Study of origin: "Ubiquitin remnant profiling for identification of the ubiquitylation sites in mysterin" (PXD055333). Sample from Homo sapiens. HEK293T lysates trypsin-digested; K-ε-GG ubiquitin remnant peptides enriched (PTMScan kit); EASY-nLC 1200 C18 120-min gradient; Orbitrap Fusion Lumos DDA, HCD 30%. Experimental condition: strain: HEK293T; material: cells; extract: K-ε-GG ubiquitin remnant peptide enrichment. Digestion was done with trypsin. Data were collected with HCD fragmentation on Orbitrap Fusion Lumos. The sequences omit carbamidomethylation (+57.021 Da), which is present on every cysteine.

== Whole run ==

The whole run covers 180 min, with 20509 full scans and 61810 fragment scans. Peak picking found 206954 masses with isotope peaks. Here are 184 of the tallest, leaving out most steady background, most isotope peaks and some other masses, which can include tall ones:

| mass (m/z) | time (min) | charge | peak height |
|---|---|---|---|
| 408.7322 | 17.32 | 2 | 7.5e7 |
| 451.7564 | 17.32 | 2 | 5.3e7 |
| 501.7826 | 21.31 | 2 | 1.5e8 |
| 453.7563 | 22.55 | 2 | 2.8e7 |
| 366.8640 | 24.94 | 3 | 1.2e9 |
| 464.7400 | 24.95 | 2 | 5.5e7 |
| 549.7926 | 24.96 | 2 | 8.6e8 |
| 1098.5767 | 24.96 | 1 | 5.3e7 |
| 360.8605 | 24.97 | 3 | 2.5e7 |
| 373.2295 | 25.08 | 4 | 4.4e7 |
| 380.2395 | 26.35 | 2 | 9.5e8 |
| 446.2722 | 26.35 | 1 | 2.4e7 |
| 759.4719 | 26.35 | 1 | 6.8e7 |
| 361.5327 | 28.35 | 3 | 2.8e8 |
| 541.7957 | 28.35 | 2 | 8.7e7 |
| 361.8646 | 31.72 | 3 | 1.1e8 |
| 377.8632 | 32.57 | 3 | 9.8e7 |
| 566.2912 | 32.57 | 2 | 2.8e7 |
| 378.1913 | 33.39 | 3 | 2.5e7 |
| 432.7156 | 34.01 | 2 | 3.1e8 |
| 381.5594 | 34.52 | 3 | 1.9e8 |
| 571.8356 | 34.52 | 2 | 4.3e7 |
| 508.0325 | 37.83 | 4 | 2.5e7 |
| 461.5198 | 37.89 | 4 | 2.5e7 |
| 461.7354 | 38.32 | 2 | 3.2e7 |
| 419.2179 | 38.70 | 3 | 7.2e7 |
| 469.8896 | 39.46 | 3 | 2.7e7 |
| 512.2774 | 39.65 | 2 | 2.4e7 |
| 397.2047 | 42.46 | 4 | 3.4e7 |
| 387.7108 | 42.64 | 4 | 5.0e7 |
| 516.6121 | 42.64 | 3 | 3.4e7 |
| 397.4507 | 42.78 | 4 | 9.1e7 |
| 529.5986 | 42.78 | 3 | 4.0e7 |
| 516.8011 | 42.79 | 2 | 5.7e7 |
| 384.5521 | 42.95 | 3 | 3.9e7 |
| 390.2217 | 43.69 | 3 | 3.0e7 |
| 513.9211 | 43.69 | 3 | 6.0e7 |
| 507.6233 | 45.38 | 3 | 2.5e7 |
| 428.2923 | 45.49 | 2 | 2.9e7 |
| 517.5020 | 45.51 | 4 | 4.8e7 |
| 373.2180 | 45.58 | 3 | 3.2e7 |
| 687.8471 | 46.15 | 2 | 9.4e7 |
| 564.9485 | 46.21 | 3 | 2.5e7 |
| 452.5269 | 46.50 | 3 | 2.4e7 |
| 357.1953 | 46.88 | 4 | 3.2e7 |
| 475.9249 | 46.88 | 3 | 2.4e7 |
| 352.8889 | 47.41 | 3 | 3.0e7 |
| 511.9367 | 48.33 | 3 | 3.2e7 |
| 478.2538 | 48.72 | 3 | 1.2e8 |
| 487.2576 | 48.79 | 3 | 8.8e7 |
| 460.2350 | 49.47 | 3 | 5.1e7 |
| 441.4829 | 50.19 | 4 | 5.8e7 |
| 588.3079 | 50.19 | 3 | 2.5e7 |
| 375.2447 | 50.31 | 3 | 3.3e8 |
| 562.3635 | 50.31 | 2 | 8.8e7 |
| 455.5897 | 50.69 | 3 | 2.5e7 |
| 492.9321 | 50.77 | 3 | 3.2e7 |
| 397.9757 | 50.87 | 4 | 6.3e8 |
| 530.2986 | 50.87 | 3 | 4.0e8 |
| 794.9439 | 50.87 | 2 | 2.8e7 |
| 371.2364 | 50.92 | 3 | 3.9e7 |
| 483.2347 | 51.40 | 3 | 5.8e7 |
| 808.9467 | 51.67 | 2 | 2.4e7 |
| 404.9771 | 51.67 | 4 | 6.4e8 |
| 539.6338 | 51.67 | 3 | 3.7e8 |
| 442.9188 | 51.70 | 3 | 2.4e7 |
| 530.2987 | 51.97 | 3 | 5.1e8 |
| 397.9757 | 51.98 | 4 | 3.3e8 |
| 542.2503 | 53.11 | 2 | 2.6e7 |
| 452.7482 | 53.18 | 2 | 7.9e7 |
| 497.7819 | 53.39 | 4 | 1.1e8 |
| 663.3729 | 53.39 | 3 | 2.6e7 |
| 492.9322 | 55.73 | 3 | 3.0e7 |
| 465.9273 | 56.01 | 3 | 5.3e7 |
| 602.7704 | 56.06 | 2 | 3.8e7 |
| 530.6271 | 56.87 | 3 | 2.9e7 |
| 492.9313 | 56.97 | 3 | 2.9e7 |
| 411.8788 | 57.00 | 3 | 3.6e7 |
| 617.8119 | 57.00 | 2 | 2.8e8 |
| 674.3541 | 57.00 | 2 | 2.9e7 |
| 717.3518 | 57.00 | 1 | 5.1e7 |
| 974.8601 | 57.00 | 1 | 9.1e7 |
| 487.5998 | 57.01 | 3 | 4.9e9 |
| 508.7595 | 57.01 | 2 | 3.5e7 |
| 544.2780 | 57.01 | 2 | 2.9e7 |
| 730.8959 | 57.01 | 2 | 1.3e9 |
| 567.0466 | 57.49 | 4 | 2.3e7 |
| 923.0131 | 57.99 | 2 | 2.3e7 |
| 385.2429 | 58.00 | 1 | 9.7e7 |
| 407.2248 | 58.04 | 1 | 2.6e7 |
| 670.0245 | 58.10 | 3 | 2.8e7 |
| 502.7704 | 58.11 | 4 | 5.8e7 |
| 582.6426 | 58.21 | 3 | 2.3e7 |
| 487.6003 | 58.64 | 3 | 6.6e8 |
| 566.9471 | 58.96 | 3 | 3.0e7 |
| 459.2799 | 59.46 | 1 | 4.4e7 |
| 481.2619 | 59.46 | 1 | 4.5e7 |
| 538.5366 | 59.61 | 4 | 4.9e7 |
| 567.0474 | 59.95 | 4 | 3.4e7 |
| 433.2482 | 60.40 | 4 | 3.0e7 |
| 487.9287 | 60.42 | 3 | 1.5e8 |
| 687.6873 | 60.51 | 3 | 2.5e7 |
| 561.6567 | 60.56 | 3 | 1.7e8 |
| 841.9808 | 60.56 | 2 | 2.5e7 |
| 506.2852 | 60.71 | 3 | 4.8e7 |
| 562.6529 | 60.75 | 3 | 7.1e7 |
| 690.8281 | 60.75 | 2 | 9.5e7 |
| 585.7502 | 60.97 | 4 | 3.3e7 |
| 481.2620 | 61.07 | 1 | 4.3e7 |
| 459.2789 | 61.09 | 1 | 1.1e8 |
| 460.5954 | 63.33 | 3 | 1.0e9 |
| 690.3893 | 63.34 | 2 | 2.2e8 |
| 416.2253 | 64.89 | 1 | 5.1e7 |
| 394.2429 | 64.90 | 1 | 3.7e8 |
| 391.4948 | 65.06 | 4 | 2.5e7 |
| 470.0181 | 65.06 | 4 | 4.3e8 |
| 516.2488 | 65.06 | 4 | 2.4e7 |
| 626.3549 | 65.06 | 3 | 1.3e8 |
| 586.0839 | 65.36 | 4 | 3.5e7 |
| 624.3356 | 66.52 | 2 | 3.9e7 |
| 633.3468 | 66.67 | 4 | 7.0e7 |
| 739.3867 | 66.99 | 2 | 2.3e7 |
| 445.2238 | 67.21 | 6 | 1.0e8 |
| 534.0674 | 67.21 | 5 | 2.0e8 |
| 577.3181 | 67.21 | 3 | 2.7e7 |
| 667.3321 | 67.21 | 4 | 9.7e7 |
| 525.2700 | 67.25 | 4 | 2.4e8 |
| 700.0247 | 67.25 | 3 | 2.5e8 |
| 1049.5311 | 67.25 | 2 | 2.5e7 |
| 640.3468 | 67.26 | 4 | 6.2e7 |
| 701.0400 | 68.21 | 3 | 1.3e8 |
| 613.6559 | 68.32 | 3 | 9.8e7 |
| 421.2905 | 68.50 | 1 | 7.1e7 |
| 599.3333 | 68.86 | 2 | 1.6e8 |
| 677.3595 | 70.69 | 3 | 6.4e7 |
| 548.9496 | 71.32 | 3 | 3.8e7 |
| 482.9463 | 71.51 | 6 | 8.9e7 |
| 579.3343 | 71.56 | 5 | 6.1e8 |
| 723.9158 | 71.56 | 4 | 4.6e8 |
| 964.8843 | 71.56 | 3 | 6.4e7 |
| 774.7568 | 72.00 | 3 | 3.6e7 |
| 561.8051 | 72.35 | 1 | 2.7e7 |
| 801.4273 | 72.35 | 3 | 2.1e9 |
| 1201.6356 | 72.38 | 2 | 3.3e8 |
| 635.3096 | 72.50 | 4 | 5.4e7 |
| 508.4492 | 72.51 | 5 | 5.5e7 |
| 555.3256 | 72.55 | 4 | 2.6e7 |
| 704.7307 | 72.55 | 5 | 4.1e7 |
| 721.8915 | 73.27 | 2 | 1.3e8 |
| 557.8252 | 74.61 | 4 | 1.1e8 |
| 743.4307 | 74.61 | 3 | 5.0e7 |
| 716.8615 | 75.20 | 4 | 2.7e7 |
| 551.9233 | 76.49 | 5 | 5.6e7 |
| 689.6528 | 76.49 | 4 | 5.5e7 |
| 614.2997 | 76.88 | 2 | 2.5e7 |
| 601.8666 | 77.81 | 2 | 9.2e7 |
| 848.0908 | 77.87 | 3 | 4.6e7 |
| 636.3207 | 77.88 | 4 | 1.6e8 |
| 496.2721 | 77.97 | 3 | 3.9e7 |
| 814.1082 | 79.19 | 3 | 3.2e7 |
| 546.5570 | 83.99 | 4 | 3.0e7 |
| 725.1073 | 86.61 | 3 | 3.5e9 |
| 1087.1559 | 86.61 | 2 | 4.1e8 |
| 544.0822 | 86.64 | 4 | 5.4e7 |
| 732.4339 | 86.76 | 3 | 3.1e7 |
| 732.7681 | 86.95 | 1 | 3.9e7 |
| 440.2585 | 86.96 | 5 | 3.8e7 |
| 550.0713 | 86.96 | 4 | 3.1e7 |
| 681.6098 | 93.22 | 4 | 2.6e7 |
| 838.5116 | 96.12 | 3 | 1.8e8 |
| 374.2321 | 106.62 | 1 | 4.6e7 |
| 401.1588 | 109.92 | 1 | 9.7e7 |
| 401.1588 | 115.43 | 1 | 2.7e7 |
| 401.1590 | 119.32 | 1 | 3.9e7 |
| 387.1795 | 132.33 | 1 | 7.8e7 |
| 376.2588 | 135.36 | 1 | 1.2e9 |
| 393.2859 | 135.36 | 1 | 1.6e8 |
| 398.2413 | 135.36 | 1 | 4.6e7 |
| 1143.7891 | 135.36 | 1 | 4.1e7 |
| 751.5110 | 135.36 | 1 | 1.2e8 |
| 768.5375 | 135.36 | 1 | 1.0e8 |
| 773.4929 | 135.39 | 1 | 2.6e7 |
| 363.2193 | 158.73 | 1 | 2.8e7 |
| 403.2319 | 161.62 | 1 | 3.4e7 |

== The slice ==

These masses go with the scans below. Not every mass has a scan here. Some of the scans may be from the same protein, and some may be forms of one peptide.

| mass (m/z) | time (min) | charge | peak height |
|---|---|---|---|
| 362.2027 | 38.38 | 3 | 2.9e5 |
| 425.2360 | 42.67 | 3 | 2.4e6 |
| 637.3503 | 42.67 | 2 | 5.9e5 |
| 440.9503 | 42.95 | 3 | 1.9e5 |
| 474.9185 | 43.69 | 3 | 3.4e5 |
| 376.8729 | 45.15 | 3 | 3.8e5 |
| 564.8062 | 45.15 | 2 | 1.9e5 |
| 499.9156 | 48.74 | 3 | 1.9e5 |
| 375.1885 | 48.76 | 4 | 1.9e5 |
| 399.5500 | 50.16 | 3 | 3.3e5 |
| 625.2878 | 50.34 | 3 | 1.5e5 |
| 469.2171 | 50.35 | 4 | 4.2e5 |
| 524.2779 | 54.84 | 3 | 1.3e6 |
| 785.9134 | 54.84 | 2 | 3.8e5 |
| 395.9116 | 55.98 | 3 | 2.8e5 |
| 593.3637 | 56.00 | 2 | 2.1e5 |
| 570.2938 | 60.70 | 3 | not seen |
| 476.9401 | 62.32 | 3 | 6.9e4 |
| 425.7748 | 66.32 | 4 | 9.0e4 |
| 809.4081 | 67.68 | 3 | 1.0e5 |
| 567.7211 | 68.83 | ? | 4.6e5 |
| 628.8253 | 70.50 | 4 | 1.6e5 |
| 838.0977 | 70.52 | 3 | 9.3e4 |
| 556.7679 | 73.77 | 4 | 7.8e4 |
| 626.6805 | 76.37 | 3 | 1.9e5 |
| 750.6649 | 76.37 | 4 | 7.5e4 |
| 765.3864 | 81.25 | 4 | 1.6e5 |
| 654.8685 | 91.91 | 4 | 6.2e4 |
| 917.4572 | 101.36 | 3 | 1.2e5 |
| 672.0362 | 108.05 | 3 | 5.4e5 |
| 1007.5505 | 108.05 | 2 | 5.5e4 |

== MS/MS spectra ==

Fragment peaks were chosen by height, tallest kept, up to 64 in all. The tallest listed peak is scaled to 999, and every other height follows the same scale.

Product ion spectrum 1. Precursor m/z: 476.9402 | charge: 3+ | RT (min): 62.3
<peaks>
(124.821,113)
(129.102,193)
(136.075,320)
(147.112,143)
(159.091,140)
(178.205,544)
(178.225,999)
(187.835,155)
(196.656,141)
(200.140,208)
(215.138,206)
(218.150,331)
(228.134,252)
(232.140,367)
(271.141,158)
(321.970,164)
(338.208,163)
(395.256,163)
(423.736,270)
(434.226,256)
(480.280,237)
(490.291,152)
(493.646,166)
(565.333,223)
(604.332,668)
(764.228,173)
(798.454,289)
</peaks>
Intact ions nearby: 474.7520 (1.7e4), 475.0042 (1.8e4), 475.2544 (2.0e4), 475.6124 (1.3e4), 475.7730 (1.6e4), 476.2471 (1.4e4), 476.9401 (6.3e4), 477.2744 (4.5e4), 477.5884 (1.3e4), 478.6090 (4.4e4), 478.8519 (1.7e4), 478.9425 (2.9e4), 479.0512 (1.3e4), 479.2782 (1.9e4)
Assignments:
147.112 → y1 +K
218.150 → y2 +A
434.226 → y4 +SE
604.332 → y6 +GI
423.736 → y7^2 +K[GG]
480.280 → y8^2 +I
129.102 → y1-H2O
200.140 → y2-H2O
338.208 → b3-H2O
565.333 → b5-H2O
215.138 → a2
First choice: ELINIK[GG]GISEAK
Conf.: secure
Close rivals: -
From: DNA repair protein RAD51 homolog 1 (RAD51, Q06609)

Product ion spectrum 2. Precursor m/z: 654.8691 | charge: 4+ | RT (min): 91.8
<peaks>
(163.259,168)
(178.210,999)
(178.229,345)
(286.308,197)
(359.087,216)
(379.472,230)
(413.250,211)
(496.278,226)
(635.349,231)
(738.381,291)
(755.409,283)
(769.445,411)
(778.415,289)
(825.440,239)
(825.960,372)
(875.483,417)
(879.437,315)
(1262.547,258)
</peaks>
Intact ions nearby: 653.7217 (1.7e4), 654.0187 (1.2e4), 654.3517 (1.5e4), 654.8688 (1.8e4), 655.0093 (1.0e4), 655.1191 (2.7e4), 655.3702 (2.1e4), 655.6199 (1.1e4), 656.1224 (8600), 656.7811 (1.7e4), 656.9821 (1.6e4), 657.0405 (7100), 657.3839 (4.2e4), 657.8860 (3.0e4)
Assignments:
778.415 → y6
825.440 → y14^2
755.409 → b6
769.445 → b13^2
738.381 → b6-NH3
First choice: LK[GG]DLGNLVLRPFGLSTENFQIK
Conf.: uncertain
Close rivals: -
From: Tetratricopeptide repeat protein 1 (TTC1, Q99614), if the peptide is right

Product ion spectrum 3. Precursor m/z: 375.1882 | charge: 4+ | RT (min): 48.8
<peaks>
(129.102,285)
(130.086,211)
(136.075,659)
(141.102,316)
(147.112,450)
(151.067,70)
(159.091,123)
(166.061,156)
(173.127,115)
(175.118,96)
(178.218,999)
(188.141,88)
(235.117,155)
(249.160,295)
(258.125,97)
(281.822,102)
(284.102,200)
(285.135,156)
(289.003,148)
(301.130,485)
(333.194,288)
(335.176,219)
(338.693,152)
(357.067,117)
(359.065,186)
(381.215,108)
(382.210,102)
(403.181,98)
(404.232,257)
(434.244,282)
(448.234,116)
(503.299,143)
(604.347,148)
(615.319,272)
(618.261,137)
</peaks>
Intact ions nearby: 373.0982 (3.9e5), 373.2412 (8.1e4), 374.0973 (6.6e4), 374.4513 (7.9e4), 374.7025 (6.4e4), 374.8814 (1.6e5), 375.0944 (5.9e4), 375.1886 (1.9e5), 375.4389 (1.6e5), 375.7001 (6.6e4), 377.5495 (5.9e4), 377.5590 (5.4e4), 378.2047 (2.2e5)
Assignments:
147.112 → y1 +K
335.176 → y3 +GM
434.244 → y4 +V
338.693 → y5^2 +K[GG]
301.130 → b2 +YH
151.067 → b2^2
618.261 → b5 +PGY
129.102 → y1-H2O
130.086 → y1-NH3
136.075 → Imm-Y
First choice: YHPGYFGK[GG]VGMK
Conf.: secure
Close rivals: -
From: Large ribosomal subunit protein uL15 (RPL27A, P46776)

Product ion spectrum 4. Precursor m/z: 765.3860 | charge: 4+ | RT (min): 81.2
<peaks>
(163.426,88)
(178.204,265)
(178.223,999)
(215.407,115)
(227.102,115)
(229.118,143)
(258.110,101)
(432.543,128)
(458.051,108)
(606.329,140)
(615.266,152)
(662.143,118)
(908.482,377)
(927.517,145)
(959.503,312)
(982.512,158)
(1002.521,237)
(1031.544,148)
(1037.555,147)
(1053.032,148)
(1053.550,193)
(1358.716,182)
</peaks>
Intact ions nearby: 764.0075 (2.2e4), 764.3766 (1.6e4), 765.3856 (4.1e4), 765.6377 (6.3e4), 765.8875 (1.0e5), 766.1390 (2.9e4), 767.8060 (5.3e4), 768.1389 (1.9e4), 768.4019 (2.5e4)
Assignments:
1031.544 → y8
1358.716 → y11 +VEV
908.482 → y15^2
1002.521 → y17^2 +ST
229.118 → b2 +VE
615.266 → b5 +EQE
First choice: VEEQEPELTSTPNFVVEVIKNDDGK[GG]K
Conf.: uncertain
Close rivals: VEEQEPELTSTPNFVVEVIK[GG]NDDGKK (uncertain)
Too few site-determining ions to place the modification firmly.
From: Complement component 1 Q subcomponent-binding protein, mitochondrial (C1QBP, Q07021)

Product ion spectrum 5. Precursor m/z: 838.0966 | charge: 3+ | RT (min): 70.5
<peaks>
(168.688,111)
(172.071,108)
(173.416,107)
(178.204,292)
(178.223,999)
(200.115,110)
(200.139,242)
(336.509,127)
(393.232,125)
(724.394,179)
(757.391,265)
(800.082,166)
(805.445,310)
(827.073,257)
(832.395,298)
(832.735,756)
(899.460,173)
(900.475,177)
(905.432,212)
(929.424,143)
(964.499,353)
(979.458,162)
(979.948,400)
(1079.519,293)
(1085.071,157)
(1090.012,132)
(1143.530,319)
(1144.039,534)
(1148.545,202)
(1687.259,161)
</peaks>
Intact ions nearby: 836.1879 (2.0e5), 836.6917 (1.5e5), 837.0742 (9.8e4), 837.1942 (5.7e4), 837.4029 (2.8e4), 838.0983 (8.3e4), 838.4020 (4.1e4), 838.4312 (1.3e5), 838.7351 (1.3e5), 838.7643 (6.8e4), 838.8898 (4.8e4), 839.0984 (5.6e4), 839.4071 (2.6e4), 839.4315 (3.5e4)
Assignments:
805.445 → y7
899.460 → y15^2
1085.071 → y17^2 +K[GG]E
757.391 → y18^3 +T
172.071 → b2 +GN
First choice: GNATK[GG]EYMESLQLKPGEVIYK
Conf.: uncertain
Close rivals: -
From: Palmitoyltransferase ZDHHC7 (ZDHHC7, Q9NXF8), if the peptide is right

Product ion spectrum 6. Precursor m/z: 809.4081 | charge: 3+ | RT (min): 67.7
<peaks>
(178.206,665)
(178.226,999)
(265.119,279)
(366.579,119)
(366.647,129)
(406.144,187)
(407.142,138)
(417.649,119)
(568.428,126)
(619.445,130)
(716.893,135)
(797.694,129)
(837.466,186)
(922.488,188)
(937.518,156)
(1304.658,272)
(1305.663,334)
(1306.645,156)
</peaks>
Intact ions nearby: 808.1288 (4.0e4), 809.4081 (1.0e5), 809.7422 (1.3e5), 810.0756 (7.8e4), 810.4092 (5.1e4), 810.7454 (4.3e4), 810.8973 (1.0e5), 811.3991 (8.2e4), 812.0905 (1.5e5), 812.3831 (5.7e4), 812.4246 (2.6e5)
Assignments:
922.488 → y6
1304.658 → y10
716.893 → y11^2 +K
837.466 → y13^2 +QL
937.518 → y15^2 +SL
406.144 → b3-H2O
265.119 → a2
1305.663 → y10 isotope
First choice: EYMESLQLKPGEVIYKCPK[GG]
Conf.: uncertain
Close rivals: EYMESLQLKPGEVIYK[GG]CPK (uncertain)
Too few site-determining ions to place the modification firmly.
From: Palmitoyltransferase ZDHHC7 (ZDHHC7, Q9NXF8)

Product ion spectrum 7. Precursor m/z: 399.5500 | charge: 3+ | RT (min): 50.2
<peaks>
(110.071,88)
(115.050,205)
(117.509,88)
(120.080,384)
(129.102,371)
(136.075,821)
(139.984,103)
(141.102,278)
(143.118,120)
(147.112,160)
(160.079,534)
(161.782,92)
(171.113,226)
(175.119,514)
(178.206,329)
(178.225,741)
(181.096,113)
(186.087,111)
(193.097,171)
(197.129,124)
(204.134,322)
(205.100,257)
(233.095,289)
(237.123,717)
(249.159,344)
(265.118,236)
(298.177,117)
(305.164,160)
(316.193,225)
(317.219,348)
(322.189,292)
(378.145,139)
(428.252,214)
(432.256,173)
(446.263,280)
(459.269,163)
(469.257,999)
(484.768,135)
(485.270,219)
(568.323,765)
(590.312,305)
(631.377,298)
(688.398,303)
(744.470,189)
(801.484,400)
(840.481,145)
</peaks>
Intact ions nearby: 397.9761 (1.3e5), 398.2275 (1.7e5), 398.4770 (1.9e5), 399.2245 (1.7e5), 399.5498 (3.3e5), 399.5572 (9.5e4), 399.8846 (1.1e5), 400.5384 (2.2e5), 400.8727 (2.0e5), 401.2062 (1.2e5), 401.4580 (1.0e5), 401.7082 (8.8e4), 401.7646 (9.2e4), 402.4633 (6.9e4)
Assignments:
147.112 → y1 +K
204.134 → y2 +G
317.219 → y3 +L
446.263 → y4 +E
688.398 → y5 +K[GG]
801.484 → y6 +I
322.189 → y7^3 +Y
233.095 → b2 +MT
129.102 → y1-H2O
428.252 → y4-H2O
378.145 → b3-H2O
205.100 → a2
485.270 → int. IK[GG]E
136.075 → Imm-Y
First choice: MTYIK[GG]ELGK
Conf.: secure
Close rivals: -
From: Glucocorticoid receptor (NR3C1, P04150)

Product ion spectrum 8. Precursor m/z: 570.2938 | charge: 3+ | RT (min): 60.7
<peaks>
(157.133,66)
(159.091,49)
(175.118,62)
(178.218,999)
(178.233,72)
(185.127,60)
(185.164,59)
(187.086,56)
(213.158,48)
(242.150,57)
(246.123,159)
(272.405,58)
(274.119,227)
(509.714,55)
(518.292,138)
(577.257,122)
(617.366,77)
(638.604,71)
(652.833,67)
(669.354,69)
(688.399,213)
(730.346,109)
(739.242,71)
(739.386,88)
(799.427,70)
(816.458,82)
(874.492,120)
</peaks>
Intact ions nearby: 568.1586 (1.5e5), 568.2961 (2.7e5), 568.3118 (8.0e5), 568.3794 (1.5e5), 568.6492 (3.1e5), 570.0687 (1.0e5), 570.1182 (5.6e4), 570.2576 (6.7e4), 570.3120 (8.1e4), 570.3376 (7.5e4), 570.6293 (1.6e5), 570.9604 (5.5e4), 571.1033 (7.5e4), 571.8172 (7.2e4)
Assignments:
518.292 → y3 +K[GG]EK
617.366 → y4 +V
688.399 → y5 +A
816.458 → y6 +Q
274.119 → b2 +SW
730.346 → b6
799.427 → y6-NH3
652.833 → y10-H2O^2
246.123 → a2
159.091 → Imm-W
First choice: SWLQQSYQAVK[GG]EK
Conf.: secure
Close rivals: -
From: BSD domain-containing protein 1 (BSDC1, Q9NW68)

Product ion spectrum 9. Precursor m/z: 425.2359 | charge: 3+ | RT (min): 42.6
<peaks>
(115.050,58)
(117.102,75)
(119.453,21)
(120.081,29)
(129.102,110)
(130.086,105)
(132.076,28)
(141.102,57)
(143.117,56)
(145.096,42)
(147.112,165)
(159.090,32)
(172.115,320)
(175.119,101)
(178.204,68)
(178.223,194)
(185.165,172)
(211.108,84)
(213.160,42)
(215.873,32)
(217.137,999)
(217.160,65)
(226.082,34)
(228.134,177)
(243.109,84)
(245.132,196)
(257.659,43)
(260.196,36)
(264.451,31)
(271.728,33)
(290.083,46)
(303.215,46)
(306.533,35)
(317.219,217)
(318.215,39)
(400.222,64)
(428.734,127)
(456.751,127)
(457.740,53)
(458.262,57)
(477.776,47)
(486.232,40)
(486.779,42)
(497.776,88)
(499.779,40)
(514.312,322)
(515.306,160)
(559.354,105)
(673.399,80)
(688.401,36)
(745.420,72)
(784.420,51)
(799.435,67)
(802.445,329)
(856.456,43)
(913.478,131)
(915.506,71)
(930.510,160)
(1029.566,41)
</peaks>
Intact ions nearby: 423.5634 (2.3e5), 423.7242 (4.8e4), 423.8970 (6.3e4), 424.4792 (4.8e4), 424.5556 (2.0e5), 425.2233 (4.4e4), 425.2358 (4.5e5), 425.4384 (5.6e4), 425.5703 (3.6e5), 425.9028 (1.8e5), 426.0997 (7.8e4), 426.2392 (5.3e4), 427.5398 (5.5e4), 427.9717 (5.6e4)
Assignments:
147.112 → y1 +K
260.196 → y2 +L
317.219 → y3 +G
559.354 → y4 +K[GG]
673.399 → y5 +N
802.445 → y6 +E
930.510 → y7 +Q
1029.566 → y8 +V
245.132 → b2 +MI
129.102 → y1-H2O
130.086 → y1-NH3
784.420 → y6-H2O
913.478 → y7-NH3
456.751 → y7-H2O^2
217.137 → a2
185.165 → int. IV-CO
213.160 → int. IV
228.134 → int. VQ
486.232 → int. ENK[GG]
First choice: MIVQENK[GG]GLK
Conf.: secure
Close rivals: -
From: Armadillo repeat-containing protein 6 (ARMC6, Q6NXE6)

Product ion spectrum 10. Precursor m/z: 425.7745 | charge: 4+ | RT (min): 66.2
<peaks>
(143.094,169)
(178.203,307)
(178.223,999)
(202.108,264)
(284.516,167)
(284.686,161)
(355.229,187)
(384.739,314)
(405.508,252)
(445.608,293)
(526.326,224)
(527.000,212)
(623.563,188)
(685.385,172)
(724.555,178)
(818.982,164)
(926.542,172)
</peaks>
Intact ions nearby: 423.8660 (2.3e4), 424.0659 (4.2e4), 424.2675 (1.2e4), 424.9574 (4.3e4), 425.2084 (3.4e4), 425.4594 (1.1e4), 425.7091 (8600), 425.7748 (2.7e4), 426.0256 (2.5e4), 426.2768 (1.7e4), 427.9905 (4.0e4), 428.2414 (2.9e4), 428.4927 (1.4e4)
Assignments: none made
First choice: unassigned

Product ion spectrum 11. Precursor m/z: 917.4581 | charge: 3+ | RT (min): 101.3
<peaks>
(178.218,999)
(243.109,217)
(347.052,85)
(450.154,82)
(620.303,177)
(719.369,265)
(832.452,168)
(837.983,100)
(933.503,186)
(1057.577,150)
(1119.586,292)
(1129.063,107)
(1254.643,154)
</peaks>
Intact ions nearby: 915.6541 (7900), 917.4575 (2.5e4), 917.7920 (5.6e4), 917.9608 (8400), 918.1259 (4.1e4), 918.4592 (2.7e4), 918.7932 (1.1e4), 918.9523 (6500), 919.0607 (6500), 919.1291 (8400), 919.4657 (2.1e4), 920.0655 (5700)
Assignments:
620.303 → y5
719.369 → y6 +V
832.452 → y7 +L
933.503 → y8 +T
1119.586 → y9 +W
1057.577 → y17^2
1254.643 → y20^2 +SFC
243.109 → b2 +NQ
1129.063 → y18-NH3^2
First choice: NQSFCPTVNLDK[GG]LWTLVSEQTR
Conf.: probable
Close rivals: -
From: Large ribosomal subunit protein uL15 (RPL27A, P46776)

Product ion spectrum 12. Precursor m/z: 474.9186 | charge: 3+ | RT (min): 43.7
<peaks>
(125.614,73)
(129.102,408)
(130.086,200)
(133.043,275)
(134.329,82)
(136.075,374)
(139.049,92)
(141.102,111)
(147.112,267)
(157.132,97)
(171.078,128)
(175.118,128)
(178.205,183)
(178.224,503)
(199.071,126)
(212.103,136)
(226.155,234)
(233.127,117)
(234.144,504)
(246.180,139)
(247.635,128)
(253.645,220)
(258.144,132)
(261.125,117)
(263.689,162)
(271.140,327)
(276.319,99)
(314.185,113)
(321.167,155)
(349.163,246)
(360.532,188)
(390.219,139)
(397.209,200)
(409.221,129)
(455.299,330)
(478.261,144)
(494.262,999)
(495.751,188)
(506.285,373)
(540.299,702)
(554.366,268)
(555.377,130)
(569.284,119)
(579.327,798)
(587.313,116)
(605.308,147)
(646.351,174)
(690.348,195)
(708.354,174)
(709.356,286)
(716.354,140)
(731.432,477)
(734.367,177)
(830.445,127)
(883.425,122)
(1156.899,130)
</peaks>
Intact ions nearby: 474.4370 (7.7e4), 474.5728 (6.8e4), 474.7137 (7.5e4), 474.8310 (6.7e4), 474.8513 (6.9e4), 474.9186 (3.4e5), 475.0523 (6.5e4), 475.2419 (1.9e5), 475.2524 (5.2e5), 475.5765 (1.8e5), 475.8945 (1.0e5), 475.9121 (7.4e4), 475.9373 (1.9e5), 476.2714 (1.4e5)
Assignments:
147.112 → y1 +K
234.144 → y2 +S
397.209 → y3 +Y
494.262 → y4 +P
247.635 → y4^2
709.356 → y6 +SQ
455.299 → b3 +VK[GG]I
554.366 → b4 +V
129.102 → y1-H2O
130.086 → y1-NH3
133.043 → Imm-C(cam)
136.075 → Imm-Y
First choice: VK[GG]IVCSQPYSK
Conf.: secure
Close rivals: -
From: DNA repair protein XRCC1 (XRCC1, P18887)

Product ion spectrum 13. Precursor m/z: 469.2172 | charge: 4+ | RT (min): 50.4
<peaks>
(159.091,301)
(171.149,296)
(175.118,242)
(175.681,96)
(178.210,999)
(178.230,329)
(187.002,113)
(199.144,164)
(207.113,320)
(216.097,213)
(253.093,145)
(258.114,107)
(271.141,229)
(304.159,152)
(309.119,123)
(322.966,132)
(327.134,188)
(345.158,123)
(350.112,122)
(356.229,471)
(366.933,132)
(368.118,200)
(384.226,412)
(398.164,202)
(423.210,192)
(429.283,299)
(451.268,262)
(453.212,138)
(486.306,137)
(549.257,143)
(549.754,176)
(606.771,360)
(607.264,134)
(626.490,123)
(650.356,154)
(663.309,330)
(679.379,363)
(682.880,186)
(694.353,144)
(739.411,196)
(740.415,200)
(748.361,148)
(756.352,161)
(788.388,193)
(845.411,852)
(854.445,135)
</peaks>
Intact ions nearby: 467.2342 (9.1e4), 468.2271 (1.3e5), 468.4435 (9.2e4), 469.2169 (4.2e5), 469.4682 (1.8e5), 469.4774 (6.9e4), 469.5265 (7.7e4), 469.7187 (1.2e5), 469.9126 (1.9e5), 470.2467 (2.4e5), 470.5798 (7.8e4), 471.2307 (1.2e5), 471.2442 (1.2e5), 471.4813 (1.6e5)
Assignments:
175.118 → y1 +R
748.361 → y5
845.411 → y6 +P
423.210 → y6^2
606.771 → y9^2 +DDH
663.309 → y10^2 +L
756.352 → y11^2 +W
549.257 → b4
607.264 → b10^2
345.158 → b3-H2O
207.113 → a2
159.091 → Imm-W
First choice: FSQWLDDHPSEK[GG]DR
Conf.: secure
Close rivals: -
From: Conserved oligomeric Golgi complex subunit 5 (COG5, Q9UP83)

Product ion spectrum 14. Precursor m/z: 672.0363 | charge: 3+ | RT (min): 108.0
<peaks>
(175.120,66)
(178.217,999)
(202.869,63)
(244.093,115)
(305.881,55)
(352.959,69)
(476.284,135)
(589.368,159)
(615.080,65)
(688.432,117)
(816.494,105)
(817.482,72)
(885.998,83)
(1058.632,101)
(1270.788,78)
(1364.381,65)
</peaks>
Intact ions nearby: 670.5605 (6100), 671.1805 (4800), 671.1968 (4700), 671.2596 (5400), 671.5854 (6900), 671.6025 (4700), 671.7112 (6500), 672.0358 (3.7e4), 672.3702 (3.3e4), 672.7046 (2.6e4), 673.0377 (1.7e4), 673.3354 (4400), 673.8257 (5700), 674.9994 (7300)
Assignments:
175.120 → y1 +R
476.284 → y4 +STL
589.368 → y5 +L
688.432 → y6 +V
816.494 → y7 +Q
1058.632 → y8 +K[GG]
1270.788 → y10 +LV
885.998 → y15^2
244.093 → b2 +DQ
First choice: DQSGVQELVK[GG]QVLSTLR
Conf.: secure
Close rivals: -
From: Armadillo repeat-containing protein 6 (ARMC6, Q6NXE6)

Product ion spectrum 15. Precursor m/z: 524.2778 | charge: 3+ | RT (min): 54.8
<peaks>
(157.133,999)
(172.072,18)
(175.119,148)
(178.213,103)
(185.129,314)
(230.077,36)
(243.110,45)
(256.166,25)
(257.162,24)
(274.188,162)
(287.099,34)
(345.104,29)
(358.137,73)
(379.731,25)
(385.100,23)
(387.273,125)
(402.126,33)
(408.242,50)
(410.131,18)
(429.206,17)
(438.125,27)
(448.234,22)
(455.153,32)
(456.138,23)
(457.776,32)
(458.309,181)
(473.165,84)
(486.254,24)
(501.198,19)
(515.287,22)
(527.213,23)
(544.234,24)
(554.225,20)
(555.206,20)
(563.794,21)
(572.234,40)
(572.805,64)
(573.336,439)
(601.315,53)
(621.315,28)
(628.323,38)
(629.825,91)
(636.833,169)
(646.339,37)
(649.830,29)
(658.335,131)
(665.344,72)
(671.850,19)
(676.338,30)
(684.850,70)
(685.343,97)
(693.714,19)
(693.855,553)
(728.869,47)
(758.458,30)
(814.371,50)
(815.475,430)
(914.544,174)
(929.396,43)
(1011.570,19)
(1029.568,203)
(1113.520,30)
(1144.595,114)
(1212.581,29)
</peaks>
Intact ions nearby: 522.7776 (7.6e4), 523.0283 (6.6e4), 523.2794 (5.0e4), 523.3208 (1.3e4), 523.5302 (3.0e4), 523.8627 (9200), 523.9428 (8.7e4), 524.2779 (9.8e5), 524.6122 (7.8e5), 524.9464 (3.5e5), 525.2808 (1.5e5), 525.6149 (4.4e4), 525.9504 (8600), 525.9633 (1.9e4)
Assignments:
175.119 → y1 +R
274.188 → y2 +V
387.273 → y3 +I
458.309 → y4 +A
573.336 → y5 +D
815.475 → y6 +K[GG]
408.242 → y6^2
914.544 → y7 +V
457.776 → y7^2
1029.568 → y8 +D
515.287 → y8^2
1144.595 → y9 +D
572.805 → y9^2
629.825 → y10^2 +N
658.335 → y11^2 +G
693.855 → y12^2 +A
185.129 → b2 +AI
256.166 → b3 +A
1113.520 → b10
257.162 → y2-NH3
1011.570 → y8-H2O
563.794 → y9-H2O^2
621.315 → y10-NH3^2
684.850 → y12-H2O^2
685.343 → y12-NH3^2
157.133 → a2
172.072 → int. GN
230.077 → int. ND
243.110 → int. AGN
287.099 → int. GND
345.104 → int. NDD
358.137 → int. AGND
402.126 → int. GNDD
First choice: AIAGNDDVK[GG]DAIVR
Conf.: secure
Close rivals: -
From: Armadillo repeat-containing protein 6 (ARMC6, Q6NXE6)

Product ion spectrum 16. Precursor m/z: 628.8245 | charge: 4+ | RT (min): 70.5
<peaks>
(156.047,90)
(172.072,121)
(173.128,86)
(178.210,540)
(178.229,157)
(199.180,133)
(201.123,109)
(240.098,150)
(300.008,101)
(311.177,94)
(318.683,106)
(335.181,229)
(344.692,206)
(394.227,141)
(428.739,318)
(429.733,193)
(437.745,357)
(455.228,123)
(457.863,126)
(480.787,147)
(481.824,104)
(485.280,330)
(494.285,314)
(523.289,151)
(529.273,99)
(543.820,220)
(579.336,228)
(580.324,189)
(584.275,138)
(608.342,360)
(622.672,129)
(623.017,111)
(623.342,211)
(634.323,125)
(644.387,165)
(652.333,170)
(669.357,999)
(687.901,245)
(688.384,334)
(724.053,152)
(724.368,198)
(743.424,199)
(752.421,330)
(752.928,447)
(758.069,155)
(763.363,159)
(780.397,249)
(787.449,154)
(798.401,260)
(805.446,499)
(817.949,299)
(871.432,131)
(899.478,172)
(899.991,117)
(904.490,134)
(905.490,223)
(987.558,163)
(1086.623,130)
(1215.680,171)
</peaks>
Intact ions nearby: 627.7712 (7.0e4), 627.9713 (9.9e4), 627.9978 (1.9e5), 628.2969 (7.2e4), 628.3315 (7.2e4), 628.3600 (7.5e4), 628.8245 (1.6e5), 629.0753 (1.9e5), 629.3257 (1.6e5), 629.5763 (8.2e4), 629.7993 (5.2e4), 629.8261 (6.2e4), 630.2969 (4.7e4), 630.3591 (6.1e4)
Assignments:
805.446 → y7
644.387 → y11^2
687.901 → y12^2 +S
752.421 → y13^2 +E
817.949 → y14^2 +M
899.478 → y15^2 +Y
172.072 → b2 +GN
579.336 → y10-NH3^2
743.424 → y13-H2O^2
529.273 → int. NATK[GG]
752.928 → y13^2 isotope
First choice: GNATK[GG]EYMESLQLKPGEVIYK
Conf.: probable
Close rivals: -
From: Palmitoyltransferase ZDHHC7 (ZDHHC7, Q9NXF8)

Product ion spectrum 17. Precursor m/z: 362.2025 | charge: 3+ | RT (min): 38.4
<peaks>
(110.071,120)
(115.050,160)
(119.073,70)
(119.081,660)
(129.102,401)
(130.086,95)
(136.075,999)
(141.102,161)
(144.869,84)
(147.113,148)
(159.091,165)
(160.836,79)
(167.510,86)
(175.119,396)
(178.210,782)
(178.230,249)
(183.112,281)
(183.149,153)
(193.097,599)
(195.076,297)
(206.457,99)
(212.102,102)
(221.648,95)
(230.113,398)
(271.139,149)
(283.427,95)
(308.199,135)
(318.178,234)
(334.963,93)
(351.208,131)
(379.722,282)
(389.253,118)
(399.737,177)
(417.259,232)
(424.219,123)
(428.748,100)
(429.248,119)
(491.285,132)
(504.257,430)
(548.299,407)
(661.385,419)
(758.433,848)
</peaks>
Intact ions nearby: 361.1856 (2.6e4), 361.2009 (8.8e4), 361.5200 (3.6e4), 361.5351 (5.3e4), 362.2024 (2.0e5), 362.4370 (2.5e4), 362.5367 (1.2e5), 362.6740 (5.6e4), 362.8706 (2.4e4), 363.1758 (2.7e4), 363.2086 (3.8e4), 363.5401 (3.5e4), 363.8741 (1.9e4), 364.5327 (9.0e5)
Assignments:
175.119 → y1 +R
417.259 → y2 +K[GG]
548.299 → y3 +M
661.385 → y4 +L
758.433 → y5 +P
379.722 → y5^2
230.113 → b2 +TQ
424.219 → b4 +PP
212.102 → b2-H2O
308.199 → int. PPL
First choice: TQPPLMK[GG]R
Conf.: secure
Close rivals: -
From: Actin-related protein 10 (ACTR10, Q9NZ32)

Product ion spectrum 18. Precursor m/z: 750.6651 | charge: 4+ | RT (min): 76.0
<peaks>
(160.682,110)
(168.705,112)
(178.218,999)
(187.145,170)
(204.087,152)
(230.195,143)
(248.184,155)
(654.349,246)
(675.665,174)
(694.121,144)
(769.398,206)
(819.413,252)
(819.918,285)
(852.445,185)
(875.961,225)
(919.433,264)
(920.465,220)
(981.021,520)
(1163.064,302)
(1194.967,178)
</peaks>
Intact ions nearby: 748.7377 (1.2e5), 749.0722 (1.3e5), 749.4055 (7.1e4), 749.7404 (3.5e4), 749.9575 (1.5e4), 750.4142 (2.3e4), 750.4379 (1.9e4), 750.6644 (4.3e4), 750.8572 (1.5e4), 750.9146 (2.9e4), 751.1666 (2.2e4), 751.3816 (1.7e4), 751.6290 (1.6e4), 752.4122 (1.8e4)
Assignments:
920.465 → y8
819.413 → y15^2
875.961 → y16^2 +L
981.021 → y18^2 +PL
654.349 → y18^3
819.918 → y15^2 isotope
First choice: QDLVK[GG]AGVLPLLTGAITHHGHHTDVVR with an M+1 precursor
Conf.: uncertain
Close rivals: -
From: Armadillo repeat-containing protein 6 (ARMC6, Q6NXE6), if the peptide is right

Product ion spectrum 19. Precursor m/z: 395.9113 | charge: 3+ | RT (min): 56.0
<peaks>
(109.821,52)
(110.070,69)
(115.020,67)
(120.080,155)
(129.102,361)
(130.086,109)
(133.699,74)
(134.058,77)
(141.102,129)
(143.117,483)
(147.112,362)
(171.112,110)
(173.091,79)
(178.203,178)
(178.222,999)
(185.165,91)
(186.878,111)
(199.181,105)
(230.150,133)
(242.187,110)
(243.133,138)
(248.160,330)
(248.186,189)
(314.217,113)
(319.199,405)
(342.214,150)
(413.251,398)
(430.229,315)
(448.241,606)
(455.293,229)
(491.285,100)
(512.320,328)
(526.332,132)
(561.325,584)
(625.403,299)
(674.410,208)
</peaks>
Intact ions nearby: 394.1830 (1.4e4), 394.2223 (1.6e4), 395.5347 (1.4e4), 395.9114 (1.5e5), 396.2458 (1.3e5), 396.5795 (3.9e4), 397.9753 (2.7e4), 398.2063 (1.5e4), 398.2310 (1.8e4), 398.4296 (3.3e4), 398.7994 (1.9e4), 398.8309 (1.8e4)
Assignments:
147.112 → y1 +K
248.160 → y2 +T
319.199 → y3 +A
448.241 → y4 +E
561.325 → y5 +I
674.410 → y6 +L
171.112 → b2 +GL
413.251 → b3 +K[GG]
512.320 → b4 +V
625.403 → b5 +L
129.102 → y1-H2O
130.086 → y1-NH3
230.150 → y2-H2O
430.229 → y4-H2O
143.117 → a2
173.091 → int. AT
243.133 → int. IE
314.217 → int. K[GG]V-CO
342.214 → int. K[GG]V
First choice: GLK[GG]VLIEATK
Conf.: secure
Close rivals: -
From: Armadillo repeat-containing protein 6 (ARMC6, Q6NXE6)

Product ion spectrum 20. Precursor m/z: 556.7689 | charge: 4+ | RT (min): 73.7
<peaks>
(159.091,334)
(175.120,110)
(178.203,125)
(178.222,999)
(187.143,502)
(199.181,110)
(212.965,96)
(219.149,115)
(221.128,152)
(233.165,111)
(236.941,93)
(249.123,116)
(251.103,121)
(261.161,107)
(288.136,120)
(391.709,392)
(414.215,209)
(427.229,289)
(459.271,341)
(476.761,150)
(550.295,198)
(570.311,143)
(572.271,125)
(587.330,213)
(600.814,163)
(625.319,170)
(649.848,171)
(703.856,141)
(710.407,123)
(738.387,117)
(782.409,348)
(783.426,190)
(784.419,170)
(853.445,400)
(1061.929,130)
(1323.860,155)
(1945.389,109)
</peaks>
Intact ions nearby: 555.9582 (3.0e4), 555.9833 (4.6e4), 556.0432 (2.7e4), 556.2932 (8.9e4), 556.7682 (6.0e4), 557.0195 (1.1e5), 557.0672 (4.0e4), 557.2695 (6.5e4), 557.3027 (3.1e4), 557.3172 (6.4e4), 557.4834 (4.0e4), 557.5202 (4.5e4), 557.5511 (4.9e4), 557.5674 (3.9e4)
Assignments:
175.120 → y1 +R
782.409 → y5
391.709 → y5^2
853.445 → y6 +A
427.229 → y6^2
476.761 → y7^2 +V
550.295 → y8^2 +F
600.814 → y9^2 +T
251.103 → a2
159.091 → Imm-W
First choice: YDVETETWTFVAPMK[GG]HR
Conf.: probable
Close rivals: -
From: Kelch-like ECH-associated protein 1 (KEAP1, Q14145)

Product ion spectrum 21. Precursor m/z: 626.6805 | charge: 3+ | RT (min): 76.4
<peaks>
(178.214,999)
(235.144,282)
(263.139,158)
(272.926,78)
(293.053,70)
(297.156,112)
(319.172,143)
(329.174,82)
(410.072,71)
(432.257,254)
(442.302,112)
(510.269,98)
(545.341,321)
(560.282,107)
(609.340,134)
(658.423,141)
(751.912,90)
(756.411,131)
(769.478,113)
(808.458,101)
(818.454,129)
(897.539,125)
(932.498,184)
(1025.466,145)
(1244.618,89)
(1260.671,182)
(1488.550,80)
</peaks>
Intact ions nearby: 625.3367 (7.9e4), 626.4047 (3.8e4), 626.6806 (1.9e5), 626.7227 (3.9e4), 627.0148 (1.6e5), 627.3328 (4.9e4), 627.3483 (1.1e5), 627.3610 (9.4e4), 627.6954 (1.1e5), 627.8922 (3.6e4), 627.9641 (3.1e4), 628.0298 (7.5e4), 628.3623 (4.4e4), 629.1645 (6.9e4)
Assignments:
319.172 → y3 +SGR
432.257 → y4 +L
545.341 → y5 +L
658.423 → y6 +L
818.454 → y7 +C
932.498 → y8 +N
1260.671 → y11 +SQL
751.912 → y12^2 +K[GG]
808.458 → y13^2 +L
263.139 → b2 +VY
235.144 → a2
First choice: VYLK[GG]SQLNCLLLSGR
Conf.: secure
Close rivals: -
From: WD repeat-containing protein 74 (WDR74, Q6RFH5)

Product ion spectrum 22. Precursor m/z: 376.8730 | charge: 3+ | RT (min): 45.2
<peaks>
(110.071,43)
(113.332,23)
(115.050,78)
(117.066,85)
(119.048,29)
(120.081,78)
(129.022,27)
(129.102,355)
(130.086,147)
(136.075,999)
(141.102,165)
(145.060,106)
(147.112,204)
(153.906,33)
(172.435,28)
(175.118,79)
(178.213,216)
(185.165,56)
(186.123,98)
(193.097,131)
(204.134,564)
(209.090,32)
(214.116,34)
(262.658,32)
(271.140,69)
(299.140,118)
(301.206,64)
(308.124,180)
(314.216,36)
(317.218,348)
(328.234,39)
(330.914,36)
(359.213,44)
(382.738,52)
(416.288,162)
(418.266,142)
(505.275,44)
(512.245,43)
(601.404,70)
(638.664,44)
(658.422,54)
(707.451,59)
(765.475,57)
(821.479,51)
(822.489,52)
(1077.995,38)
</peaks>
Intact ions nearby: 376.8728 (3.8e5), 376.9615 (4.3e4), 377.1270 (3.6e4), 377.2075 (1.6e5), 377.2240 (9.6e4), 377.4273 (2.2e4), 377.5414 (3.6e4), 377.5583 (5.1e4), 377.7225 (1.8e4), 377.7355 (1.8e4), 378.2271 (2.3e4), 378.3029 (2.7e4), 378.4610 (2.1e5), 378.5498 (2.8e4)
Assignments:
147.112 → y1 +K
204.134 → y2 +G
317.218 → y3 +L
416.288 → y4 +V
658.422 → y5 +K[GG]
821.479 → y6 +Y
145.060 → b2 +SG
308.124 → b3 +Y
129.102 → y1-H2O
130.086 → y1-NH3
186.123 → y2-H2O
117.066 → a2
505.275 → int. YK[GG]V
136.075 → Imm-Y
822.489 → y6 isotope
First choice: SGYYK[GG]VLGK
Conf.: secure
Close rivals: -
From: Large ribosomal subunit protein uL15 (RPL27A, P46776)

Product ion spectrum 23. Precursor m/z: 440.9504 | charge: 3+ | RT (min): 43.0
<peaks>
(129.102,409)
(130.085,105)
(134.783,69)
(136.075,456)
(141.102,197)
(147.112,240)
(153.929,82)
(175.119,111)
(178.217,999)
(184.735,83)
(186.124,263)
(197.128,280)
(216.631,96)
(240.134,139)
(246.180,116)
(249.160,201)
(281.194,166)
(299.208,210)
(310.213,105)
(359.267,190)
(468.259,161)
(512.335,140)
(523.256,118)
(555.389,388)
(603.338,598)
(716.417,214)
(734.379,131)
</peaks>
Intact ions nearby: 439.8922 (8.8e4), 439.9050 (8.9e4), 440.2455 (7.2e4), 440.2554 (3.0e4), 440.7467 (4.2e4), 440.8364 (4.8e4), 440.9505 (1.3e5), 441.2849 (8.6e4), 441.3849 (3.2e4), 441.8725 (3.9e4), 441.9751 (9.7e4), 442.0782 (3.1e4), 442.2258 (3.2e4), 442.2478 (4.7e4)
Assignments:
147.112 → y1 +K
246.180 → y2 +V
359.267 → y3 +I
555.389 → y5 +PV
186.124 → b2 +GK
299.208 → b3 +L
129.102 → y1-H2O
130.085 → y1-NH3
281.194 → b3-H2O
141.102 → b3-H2O^2
310.213 → int. PVI
468.259 → int. PK[GG]Q
First choice: GKLPK[GG]QPVIVK
Conf.: secure
Close rivals: -
From: Large ribosomal subunit protein uL15 (RPL27A, P46776)

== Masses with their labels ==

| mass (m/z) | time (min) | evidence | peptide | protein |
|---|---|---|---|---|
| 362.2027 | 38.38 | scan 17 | TQPPLMK[GG]R | ACTR10 |
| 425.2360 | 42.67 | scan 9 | MIVQENK[GG]GLK | ARMC6 |
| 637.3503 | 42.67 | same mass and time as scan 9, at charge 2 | MIVQENK[GG]GLK | ARMC6 |
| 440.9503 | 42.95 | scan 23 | GKLPK[GG]QPVIVK | RPL27A |
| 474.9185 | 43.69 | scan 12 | VK[GG]IVCSQPYSK | XRCC1 |
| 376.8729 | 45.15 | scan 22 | SGYYK[GG]VLGK | RPL27A |
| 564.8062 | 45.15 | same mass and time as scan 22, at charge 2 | SGYYK[GG]VLGK | RPL27A |
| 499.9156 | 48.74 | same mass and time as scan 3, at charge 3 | YHPGYFGK[GG]VGMK | RPL27A |
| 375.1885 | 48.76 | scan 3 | YHPGYFGK[GG]VGMK | RPL27A |
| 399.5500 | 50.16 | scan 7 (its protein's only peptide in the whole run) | MTYIK[GG]ELGK | NR3C1 (rests on one peptide) |
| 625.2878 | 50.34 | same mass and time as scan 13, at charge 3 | FSQWLDDHPSEK[GG]DR | COG5 |
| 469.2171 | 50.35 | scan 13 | FSQWLDDHPSEK[GG]DR | COG5 |
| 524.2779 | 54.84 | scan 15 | AIAGNDDVK[GG]DAIVR | ARMC6 |
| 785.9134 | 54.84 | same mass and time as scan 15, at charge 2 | AIAGNDDVK[GG]DAIVR | ARMC6 |
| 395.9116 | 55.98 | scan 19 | GLK[GG]VLIEATK | ARMC6 |
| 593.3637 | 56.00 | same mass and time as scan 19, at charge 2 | GLK[GG]VLIEATK | ARMC6 |
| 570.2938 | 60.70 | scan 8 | SWLQQSYQAVK[GG]EK | BSDC1 |
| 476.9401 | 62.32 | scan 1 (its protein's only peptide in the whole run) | ELINIK[GG]GISEAK | RAD51 (rests on one peptide) |
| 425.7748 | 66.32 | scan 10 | unknown | - |
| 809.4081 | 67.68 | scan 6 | EYMESLQLKPGEVIYKCPK[GG] (site uncertain) | ZDHHC7 |
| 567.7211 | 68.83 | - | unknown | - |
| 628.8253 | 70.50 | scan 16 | GNATK[GG]EYMESLQLKPGEVIYK | ZDHHC7 |
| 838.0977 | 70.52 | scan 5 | GNATK[GG]EYMESLQLKPGEVIYK (uncertain) | ZDHHC7, if the peptide is right |
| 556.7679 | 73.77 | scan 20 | YDVETETWTFVAPMK[GG]HR | KEAP1 |
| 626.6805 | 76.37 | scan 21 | VYLK[GG]SQLNCLLLSGR | WDR74 |
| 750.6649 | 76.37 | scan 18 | QDLVK[GG]AGVLPLLTGAITHHGHHTDVVR with an M+1 precursor (uncertain) | ARMC6, if the peptide is right |
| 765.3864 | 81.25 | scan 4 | VEEQEPELTSTPNFVVEVIKNDDGK[GG]K (site uncertain) | C1QBP |
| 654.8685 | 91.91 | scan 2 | LK[GG]DLGNLVLRPFGLSTENFQIK (uncertain) | TTC1, if the peptide is right |
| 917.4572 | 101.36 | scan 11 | NQSFCPTVNLDK[GG]LWTLVSEQTR | RPL27A |
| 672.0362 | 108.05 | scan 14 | DQSGVQELVK[GG]QVLSTLR | ARMC6 |
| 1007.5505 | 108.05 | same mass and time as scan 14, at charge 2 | DQSGVQELVK[GG]QVLSTLR | ARMC6 |

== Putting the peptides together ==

- Scans 3, 11, 22 and 23: 4 peptides of Large ribosomal subunit protein uL15 (RPL27A, P46776). These scans cover residues 48-59, 66-87 and 106-125 of its 148 residues.
- Scans 6 and 16: 2 peptides of Palmitoyltransferase ZDHHC7 (ZDHHC7, Q9NXF8). These scans cover residues 111-134 of its 308 residues. Scan 5 may belong here too.
- Scans 9, 14, 15 and 19: 4 peptides of Armadillo repeat-containing protein 6 (ARMC6, Q6NXE6). These scans cover residues 268-284 and 336-366 of its 501 residues. Scan 18 may belong here too.